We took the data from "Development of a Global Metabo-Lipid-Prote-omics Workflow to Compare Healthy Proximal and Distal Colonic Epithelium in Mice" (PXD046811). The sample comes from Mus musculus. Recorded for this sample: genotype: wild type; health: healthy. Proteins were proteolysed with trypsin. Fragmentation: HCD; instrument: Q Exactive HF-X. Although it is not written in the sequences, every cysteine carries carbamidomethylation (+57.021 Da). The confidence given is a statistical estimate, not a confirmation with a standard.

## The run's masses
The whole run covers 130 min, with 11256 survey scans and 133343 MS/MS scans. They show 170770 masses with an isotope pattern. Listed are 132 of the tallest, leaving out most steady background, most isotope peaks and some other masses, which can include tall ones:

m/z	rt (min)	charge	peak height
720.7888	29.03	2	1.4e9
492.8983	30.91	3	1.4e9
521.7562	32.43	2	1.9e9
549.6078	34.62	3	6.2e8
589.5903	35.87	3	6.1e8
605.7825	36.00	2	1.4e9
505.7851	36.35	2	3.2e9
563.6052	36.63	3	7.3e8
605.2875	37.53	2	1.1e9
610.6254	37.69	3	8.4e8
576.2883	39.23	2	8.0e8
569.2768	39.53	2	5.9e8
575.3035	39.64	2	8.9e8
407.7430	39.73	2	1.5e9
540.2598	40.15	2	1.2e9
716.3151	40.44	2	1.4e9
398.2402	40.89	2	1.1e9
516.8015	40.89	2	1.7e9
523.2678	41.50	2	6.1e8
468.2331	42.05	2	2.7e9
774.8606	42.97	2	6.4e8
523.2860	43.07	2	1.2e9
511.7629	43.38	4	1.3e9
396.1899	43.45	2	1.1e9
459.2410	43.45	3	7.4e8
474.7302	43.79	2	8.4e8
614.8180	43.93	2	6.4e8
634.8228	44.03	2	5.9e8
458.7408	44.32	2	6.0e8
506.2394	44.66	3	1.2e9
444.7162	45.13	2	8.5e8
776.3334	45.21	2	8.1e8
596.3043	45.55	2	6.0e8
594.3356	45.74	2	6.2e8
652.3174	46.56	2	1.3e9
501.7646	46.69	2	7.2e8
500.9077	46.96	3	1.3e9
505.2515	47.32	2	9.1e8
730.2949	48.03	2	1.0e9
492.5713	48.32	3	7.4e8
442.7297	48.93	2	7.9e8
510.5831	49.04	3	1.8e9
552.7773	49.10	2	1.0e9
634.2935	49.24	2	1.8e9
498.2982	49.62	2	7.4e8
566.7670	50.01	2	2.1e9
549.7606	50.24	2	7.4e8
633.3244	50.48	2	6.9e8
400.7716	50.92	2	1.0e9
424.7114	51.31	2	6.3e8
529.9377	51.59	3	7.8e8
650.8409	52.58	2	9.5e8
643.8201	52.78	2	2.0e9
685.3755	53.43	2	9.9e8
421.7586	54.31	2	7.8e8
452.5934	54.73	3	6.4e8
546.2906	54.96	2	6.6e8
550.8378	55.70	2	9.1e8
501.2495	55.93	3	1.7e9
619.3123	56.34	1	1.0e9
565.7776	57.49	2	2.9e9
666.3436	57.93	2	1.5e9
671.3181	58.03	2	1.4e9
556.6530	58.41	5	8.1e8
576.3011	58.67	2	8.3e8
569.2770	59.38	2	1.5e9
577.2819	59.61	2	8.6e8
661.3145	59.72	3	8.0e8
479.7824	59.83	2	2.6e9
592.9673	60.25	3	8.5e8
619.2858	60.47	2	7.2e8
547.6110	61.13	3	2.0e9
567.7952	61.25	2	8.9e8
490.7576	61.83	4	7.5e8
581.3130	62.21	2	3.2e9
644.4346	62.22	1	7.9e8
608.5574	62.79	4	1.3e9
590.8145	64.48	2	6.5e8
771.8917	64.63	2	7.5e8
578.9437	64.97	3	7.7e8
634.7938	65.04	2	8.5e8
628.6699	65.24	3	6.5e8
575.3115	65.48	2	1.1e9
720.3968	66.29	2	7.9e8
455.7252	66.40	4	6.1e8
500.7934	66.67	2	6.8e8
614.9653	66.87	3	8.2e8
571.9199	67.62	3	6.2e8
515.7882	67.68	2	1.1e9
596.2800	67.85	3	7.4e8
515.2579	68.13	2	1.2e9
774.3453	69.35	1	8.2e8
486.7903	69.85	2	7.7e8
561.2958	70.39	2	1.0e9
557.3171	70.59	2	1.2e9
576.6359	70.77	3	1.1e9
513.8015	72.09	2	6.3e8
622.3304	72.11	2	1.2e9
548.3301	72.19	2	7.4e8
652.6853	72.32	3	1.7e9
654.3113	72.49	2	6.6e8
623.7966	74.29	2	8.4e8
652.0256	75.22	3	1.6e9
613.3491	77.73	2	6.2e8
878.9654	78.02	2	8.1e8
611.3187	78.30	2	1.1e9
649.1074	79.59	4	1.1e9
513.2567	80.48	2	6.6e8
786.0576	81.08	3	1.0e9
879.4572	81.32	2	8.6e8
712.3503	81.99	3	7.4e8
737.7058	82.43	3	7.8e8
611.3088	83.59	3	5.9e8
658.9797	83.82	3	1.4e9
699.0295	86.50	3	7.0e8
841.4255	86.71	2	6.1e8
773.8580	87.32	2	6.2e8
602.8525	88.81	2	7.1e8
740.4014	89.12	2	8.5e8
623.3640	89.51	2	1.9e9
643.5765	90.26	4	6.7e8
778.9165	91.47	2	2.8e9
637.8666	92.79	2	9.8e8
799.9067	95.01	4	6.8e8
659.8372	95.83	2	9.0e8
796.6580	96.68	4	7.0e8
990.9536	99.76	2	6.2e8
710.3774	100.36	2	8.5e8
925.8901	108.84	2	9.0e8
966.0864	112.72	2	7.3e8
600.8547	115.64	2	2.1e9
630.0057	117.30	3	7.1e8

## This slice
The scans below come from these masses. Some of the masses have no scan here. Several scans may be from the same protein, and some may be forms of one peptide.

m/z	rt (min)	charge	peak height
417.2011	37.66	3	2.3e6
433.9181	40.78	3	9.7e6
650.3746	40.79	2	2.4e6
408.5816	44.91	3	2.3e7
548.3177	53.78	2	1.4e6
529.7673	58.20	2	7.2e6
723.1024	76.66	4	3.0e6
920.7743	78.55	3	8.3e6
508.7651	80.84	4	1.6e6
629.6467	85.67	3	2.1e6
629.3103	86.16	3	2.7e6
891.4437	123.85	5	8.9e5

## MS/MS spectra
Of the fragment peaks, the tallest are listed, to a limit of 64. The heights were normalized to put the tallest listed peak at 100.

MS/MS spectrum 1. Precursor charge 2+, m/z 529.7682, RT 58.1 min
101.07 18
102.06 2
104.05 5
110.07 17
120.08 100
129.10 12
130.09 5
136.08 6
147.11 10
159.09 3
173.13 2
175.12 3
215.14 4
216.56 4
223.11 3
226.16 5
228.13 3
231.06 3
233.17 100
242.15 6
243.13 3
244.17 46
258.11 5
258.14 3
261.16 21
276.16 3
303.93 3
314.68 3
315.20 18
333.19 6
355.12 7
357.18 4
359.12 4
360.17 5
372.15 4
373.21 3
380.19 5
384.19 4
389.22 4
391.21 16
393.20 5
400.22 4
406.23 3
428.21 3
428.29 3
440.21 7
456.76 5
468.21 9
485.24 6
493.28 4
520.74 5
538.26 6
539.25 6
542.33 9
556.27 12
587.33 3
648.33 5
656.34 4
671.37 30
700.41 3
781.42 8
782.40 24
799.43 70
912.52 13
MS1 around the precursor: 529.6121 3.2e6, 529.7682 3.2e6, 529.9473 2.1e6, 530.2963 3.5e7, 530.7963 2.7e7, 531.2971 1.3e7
Annotated peaks: immonium Q = 101.07; immonium H = 110.07; immonium F = 120.08; y2 = 223.11; b2 = 231.06; b3 = 359.12; y3 = 360.17; y7-NH3^2+ = 406.23; y5 = 587.33; y6 = 700.41
Assignment: DDQLKVHGF (99%)
Source protein: Eukaryotic translation initiation factor 1 (Eif1, P48024)

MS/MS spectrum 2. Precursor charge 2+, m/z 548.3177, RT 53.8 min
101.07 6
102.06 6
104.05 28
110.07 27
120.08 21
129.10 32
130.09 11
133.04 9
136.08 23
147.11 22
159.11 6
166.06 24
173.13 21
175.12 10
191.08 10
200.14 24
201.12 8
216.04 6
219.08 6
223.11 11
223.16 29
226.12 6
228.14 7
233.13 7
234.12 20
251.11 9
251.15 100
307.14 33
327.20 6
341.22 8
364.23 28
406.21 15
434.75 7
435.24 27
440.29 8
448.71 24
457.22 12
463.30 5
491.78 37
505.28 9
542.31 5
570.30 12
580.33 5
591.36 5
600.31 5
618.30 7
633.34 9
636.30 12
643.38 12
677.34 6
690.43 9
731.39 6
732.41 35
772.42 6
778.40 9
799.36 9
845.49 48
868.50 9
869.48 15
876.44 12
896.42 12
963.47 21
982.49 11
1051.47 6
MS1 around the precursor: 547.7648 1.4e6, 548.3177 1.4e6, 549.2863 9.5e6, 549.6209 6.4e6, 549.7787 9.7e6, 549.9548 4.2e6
Annotated peaks: immonium Q = 101.07; immonium H = 110.07; y1-H2O = 129.10; y1-NH3 = 130.09; immonium C(cam) = 133.04; y1 = 147.11; VQ-CO internal = 200.14; a2 = 223.16; VQ internal = 228.14; b2 = 251.15; y2 = 307.14; VQV internal = 327.20; IVQ internal = 341.22; b3 = 364.23; y3 = 406.21; IVQV internal = 440.29; b4 = 463.30; y8^2+ = 491.78; y4 = 505.28; b5 = 591.36; y5 = 633.34; b6 = 690.43; y6 = 732.41; y7 = 845.49
Assignment: LHIVQVVCK (90%)
Source protein: Chloride intracellular channel protein 1 (Clic1, Q9Z1Q5)

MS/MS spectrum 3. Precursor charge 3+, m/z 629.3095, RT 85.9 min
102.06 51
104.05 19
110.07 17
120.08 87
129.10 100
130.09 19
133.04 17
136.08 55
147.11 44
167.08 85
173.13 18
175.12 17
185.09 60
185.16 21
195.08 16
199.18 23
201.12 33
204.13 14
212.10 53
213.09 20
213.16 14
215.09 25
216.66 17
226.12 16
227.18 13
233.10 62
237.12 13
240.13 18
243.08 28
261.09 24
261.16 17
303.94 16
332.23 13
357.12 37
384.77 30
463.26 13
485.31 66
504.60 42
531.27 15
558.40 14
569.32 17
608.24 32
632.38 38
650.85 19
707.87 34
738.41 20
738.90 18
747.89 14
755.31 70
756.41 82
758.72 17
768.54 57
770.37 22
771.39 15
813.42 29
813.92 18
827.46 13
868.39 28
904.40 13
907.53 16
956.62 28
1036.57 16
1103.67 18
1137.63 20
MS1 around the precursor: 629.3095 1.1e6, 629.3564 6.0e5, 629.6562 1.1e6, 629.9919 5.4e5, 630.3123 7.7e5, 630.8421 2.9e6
Annotated peaks: a1 = 102.06; immonium M = 104.05; immonium F = 120.08; y1-H2O = 129.10; y1-NH3 = 130.09; immonium Y = 136.08; y1 = 147.11; NP internal = 212.10; PQ internal = 226.12; a2 = 233.10; b2-H2O = 243.08; b2 = 261.09; b3-H2O = 357.12; y4 = 485.31; y12^3+ = 504.60; y9^2+ = 569.32; y5 = 632.38; y10^2+ = 650.85; y11^2+ = 707.87; y12-NH3^2+ = 747.89; y13^2+ = 813.42; y9 = 1137.63
Assignment: EMNPNYTEFKFPQIK (99%)
Source protein: Glycogen synthase kinase-3 beta (Gsk3b, Q9WV60) (or a close relative)

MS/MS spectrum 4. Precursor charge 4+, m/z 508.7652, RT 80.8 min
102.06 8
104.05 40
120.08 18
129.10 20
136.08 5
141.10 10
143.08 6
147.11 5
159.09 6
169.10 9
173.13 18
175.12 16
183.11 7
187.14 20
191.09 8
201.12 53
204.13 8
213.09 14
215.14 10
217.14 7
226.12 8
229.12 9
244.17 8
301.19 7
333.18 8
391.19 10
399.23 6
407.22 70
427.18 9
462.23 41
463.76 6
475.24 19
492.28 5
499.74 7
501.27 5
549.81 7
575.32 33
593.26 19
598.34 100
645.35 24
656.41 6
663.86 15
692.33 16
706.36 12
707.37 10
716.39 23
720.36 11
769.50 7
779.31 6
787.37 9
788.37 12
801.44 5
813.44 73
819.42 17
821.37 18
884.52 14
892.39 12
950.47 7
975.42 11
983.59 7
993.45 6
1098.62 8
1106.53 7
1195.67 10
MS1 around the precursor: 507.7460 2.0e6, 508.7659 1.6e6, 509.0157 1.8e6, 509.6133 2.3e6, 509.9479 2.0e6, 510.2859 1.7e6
Annotated peaks: immonium E = 102.06; immonium M = 104.05; immonium Y = 136.08; a2 = 173.13; y1 = 175.12; b2-H2O = 183.11; b2 = 201.12; PAG internal = 226.12; y7^2+ = 407.22; y8^2+ = 463.76; y3 = 475.24; y5 = 645.35; y6 = 716.39; y7 = 813.44; b8 = 892.39; b10 = 1106.53
Assignment: ISMEKGDMITLPAGIYHR (90%)
Source protein: Acireductone dioxygenase (Adi1, Q99JT9)
Another precursor seems to contribute: TDKVFEVMLATDR (3+, m/z 508.93): y3 = 391.19; y4 = 462.23; y5 = 575.32; y6 = 706.36; b6 = 720.36; b7 = 819.42; b8 = 950.47

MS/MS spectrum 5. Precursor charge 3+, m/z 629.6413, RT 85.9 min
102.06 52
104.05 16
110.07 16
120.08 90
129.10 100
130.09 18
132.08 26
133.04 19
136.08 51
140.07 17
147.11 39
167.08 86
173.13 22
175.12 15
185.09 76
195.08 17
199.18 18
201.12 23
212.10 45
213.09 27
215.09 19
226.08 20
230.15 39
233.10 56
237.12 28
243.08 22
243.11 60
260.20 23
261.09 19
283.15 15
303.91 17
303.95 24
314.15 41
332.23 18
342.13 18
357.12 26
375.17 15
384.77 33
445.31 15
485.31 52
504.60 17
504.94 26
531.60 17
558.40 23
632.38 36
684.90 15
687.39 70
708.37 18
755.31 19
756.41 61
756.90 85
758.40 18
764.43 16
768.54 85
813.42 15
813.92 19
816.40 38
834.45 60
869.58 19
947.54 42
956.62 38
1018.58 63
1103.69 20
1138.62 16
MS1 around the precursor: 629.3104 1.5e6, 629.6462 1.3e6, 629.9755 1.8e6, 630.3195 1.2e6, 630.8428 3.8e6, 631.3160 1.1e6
Annotated peaks: a1 = 102.06; immonium M = 104.05; immonium F = 120.08; y1-H2O = 129.10; y1-NH3 = 130.09; immonium Y = 136.08; y1 = 147.11; a2 = 233.10; b2-H2O = 243.08; y2 = 260.20; b2 = 261.09; b3-H2O = 357.12; y4 = 485.31; y5 = 632.38; y11^2+ = 708.37; y12^2+ = 756.90; y13^2+ = 813.92; y8-H2O = 1018.58
Assignment: EMNPN[+0.9840]YTEFKFPQIK (50%) / EMNPNYTEFKFPQIK at M+1 (25%) / something else (25%)
The extra dalton could be deamidation or an isotope peak.
Source protein: Glycogen synthase kinase-3 beta (Gsk3b, Q9WV60) (or a close relative), if the peptide is right

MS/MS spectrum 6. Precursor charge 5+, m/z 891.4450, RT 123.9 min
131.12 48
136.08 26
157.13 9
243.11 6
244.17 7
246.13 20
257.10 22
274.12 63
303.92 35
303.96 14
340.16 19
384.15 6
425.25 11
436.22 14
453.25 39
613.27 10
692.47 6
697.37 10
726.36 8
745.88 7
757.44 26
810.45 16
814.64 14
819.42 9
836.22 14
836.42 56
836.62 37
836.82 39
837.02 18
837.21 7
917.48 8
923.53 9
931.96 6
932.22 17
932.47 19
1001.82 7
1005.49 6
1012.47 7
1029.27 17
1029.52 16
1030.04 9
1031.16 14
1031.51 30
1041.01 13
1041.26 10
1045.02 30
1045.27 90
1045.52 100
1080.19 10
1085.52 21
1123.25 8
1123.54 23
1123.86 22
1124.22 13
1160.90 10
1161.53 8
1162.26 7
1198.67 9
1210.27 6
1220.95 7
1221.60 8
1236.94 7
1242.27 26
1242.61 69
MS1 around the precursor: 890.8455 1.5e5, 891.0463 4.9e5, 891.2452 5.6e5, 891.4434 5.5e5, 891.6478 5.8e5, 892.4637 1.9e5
Annotated peaks: immonium Y = 136.08; GGQ internal = 243.11; y2 = 244.17; a2 = 246.13; b2 = 274.12; PGGQ internal = 340.16; PGGQL internal = 453.25; b6 = 613.27; b7 = 726.36; y12^2+ = 745.88; y6 = 757.44; y13^2+ = 819.42; y36^5+ = 836.22; y36^5+ M+1 = 836.42; y36^5+ M+2 = 836.62; y36^5+ M+3 = 836.82; y7 = 917.48; y26^3+ = 1031.16; b19-H2O^2+ = 1041.01; y27^3+ = 1085.52; y29^3+ = 1160.90; b22^2+ = 1221.60; y31^3+ = 1242.27; y31^3+ M+1 = 1242.61
Assignment: LCPGGQLPFLLYGTEVHTDTNKIEEFLEAM[+15.9949]LCPPRYPK at M+3 (70%) / LCPGGQLPFLLYGTEVHTDTN[+0.9840]KIEEFLEAM[+15.9949]LCPPRYPK at M+2 (20%)
The extra dalton could be deamidation or an isotope peak.
Source protein: Chloride intracellular channel protein 1 (Clic1, Q9Z1Q5)

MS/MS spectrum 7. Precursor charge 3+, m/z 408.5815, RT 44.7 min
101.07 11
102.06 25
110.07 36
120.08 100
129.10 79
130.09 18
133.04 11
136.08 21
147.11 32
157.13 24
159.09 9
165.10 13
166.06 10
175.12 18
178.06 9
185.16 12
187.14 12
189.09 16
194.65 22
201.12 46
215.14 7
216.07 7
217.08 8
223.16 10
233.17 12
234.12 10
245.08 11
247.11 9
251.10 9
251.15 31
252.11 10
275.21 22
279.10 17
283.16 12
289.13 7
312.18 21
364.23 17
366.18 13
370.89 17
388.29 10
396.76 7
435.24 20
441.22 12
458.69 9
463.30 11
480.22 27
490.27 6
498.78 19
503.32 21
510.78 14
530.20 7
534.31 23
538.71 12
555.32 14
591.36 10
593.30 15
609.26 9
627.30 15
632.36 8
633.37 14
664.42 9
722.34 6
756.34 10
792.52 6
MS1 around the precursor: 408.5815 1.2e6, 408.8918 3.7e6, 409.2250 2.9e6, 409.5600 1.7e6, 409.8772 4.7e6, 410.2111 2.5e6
Compared with scan 2, this peptide measures about 128.10 Da heavier. The peaks in common include scan 2's b2, b3, b4, b5 and y1. Shifted by that mass: scan 2's y2 to 435.24 (y3 here), y3 to 534.31 (y4 here), y4 to 633.37 (y5 here).
Annotated peaks: immonium Q = 101.07; immonium H = 110.07; y1-H2O = 129.10; y1-NH3 = 130.09; immonium C(cam) = 133.04; y1 = 147.11; a2 = 223.16; b2 = 251.15; y2 = 275.21; b3 = 364.23; y9^3+ = 370.89; y3 = 435.24; b4 = 463.30; y4 = 534.31; b5 = 591.36; y5 = 633.37
Assignment: LHIVQVVCKK (99%)
Source protein: Chloride intracellular channel protein 1 (Clic1, Q9Z1Q5)
Another precursor seems to contribute: DIHNLEDIKK (3+, m/z 408.89): b3 = 366.18; y3 = 388.29; b4 = 480.22; y4 = 503.32; b5 = 593.30; y5 = 632.36; b6 = 722.34

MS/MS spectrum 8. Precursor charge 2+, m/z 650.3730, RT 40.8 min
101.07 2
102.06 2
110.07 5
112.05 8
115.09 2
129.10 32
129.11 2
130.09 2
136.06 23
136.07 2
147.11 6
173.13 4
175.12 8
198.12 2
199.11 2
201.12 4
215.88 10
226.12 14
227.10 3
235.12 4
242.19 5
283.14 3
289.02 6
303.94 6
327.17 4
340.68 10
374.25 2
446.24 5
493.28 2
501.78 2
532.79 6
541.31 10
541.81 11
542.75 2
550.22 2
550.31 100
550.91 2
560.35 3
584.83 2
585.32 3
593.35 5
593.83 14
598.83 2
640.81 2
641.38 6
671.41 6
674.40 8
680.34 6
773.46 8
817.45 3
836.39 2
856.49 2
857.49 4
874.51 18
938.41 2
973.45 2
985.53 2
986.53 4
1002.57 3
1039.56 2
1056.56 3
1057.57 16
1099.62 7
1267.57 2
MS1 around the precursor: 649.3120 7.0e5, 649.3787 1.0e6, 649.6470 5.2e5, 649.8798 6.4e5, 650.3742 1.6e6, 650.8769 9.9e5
Annotated peaks: immonium Q = 101.07; immonium R = 129.11; a2 = 173.13; y1 = 175.12; PQ-CO internal = 198.12; b2 = 201.12; PQ internal = 226.12; PQT internal = 327.17; y3 = 374.25; y9-NH3^2+ = 493.28; y9^2+ = 501.78; y10-H2O^2+ = 541.31; y10-NH3^2+ = 541.81; y10^2+ = 550.31; y5 = 560.35; y11-H2O^2+ = 584.83; y11-NH3^2+ = 585.32; y11^2+ = 593.83; parent-H2O^2+ = 641.38; y6 = 674.40; y7 = 773.46; y8-H2O = 856.49; y8-NH3 = 857.49; y8 = 874.51; y9-NH3 = 985.53; y9 = 1002.57; y10 = 1099.62
Assignment: LSPQTVNSVAKR (99%)
Source protein: Sorcin (Sri, Q6P069)

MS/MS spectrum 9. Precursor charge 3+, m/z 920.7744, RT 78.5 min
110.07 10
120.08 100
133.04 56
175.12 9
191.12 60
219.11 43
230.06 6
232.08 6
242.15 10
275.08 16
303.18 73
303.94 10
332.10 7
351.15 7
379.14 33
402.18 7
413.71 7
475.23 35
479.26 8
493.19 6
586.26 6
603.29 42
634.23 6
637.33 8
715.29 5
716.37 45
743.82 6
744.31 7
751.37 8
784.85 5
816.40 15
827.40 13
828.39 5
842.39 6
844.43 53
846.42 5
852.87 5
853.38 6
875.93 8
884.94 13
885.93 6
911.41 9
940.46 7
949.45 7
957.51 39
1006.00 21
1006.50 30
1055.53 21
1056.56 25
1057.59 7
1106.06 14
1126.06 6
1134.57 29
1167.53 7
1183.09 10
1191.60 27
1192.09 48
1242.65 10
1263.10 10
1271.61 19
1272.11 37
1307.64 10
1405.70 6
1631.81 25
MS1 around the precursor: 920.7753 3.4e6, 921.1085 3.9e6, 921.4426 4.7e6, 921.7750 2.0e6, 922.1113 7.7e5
Annotated peaks: immonium H = 110.07; immonium F = 120.08; immonium C(cam) = 133.04; y1 = 175.12; a2 = 191.12; b2 = 219.11; AC internal = 232.08; IQ internal = 242.15; CN internal = 275.08; y2 = 303.18; CNG internal = 332.10; a3 = 351.15; b3 = 379.14; y7-H2O^2+ = 413.71; y4 = 475.23; y8^2+ = 479.26; b4 = 493.19; y5-NH3 = 586.26; y5 = 603.29; b6-NH3 = 634.23; y6 = 716.37; y14^2+ = 816.40; y7-NH3 = 827.40; y7 = 844.43; b15^2+ = 852.87; b15^2+ M+1 = 853.38; y15-H2O^2+ = 875.93; y15^2+ = 884.94; y16-H2O^2+ = 940.46; y16^2+ = 949.45; y8 = 957.51; y17^2+ = 1006.00; y17^2+ M+1 = 1006.50; y18^2+ = 1055.53; y19^2+ = 1106.06; y20-NH3^2+ = 1126.06; y20^2+ = 1134.57; y21-NH3^2+ = 1183.09; y21^2+ = 1191.60; y11 = 1242.65; y22-NH3^2+ = 1263.10; y22^2+ = 1271.61; y22^2+ M+1 = 1272.11; y12 = 1405.70; y14 = 1631.81
Assignment: FACNGTVIEHPEYGEVIQLQGDQR (99%)
Source protein: Eukaryotic translation initiation factor 1 (Eif1, P48024) (or a close relative)

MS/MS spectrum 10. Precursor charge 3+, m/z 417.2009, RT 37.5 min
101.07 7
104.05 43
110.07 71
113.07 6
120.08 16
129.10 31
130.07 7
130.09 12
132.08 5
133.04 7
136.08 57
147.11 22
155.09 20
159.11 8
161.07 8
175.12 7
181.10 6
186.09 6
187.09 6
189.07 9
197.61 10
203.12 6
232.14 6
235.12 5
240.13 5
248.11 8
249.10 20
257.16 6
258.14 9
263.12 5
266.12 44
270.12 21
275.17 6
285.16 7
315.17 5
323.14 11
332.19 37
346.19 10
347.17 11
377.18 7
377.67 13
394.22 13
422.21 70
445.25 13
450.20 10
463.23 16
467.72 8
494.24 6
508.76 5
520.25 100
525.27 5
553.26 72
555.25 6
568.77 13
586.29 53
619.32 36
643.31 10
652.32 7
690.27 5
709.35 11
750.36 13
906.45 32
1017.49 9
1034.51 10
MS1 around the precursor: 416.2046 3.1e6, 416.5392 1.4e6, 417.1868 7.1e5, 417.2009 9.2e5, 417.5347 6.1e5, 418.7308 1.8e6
Annotated peaks: no assignments
Assignment: none found

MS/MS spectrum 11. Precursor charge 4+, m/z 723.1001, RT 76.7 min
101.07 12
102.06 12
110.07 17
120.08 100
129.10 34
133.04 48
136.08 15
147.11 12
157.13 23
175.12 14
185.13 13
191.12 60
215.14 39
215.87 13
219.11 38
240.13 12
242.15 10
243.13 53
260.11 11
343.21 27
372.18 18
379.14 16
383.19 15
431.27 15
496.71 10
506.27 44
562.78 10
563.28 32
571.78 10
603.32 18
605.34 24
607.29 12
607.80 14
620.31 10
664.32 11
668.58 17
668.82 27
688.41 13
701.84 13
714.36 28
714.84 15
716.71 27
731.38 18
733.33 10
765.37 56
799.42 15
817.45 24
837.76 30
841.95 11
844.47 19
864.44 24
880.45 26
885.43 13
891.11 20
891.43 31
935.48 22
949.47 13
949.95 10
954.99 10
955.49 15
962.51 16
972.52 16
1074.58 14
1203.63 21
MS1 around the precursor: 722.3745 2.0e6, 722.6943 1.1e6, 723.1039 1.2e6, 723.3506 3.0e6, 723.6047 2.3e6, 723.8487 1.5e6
Annotated peaks: immonium Q = 101.07; immonium E = 102.06; immonium H = 110.07; immonium F = 120.08; y1-H2O = 129.10; immonium C(cam) = 133.04; immonium Y = 136.08; y1 = 147.11; a2 = 191.12; b2 = 219.11; b3 = 379.14; y3 = 431.27; y5 = 603.32; y23^4+ = 668.58; y23^4+ M+1 = 668.82; y6 = 731.38; y21^3+ = 799.42; y22^3+ = 837.76; y7 = 844.47; y15^2+ = 880.45; y8-NH3 = 955.49; y8 = 972.52
Assignment: FACN[+0.9840]GTVIEHPEYGEVIQLQGDQRK (75%) / something else (25%)
Source protein: Eukaryotic translation initiation factor 1 (Eif1, P48024) (or a close relative), if the peptide is right

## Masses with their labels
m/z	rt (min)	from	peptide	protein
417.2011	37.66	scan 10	unlabelled	-
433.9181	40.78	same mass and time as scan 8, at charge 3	LSPQTVNSVAKR	Sri
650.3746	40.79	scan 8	LSPQTVNSVAKR	Sri
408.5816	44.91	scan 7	LHIVQVVCKK	Clic1
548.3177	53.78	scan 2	LHIVQVVCK	Clic1
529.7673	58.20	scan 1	DDQLKVHGF	Eif1
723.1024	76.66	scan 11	FACN[+0.9840]GTVIEHPEYGEVIQLQGDQRK (uncertain)	Eif1 (or a close relative), if the peptide is right
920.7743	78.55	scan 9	FACNGTVIEHPEYGEVIQLQGDQR	Eif1 (or a close relative)
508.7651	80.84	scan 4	ISMEKGDMITLPAGIYHR	Adi1
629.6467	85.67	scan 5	EMNPN[+0.9840]YTEFKFPQIK (only a guess)	Gsk3b (or a close relative), if the peptide is right
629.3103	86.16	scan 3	EMNPNYTEFKFPQIK	Gsk3b (or a close relative)
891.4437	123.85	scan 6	LCPGGQLPFLLYGTEVHTDTNKIEEFLEAM[+15.9949]LCPPRYPK at M+3 (uncertain)	Clic1

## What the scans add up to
- Scans 1 and 9: 2 peptides of Eukaryotic translation initiation factor 1 (Eif1, P48024). These scans cover residues 67-90 and 105-113 of its 113 residues. 1 of the peptides could also come from a close relative. Scan 11 may belong here too.
- Scans 2, 6 and 7: 3 peptides of Chloride intracellular channel protein 1 (Clic1, Q9Z1Q5). These scans cover residues 58-95 and 184-193 of its 241 residues.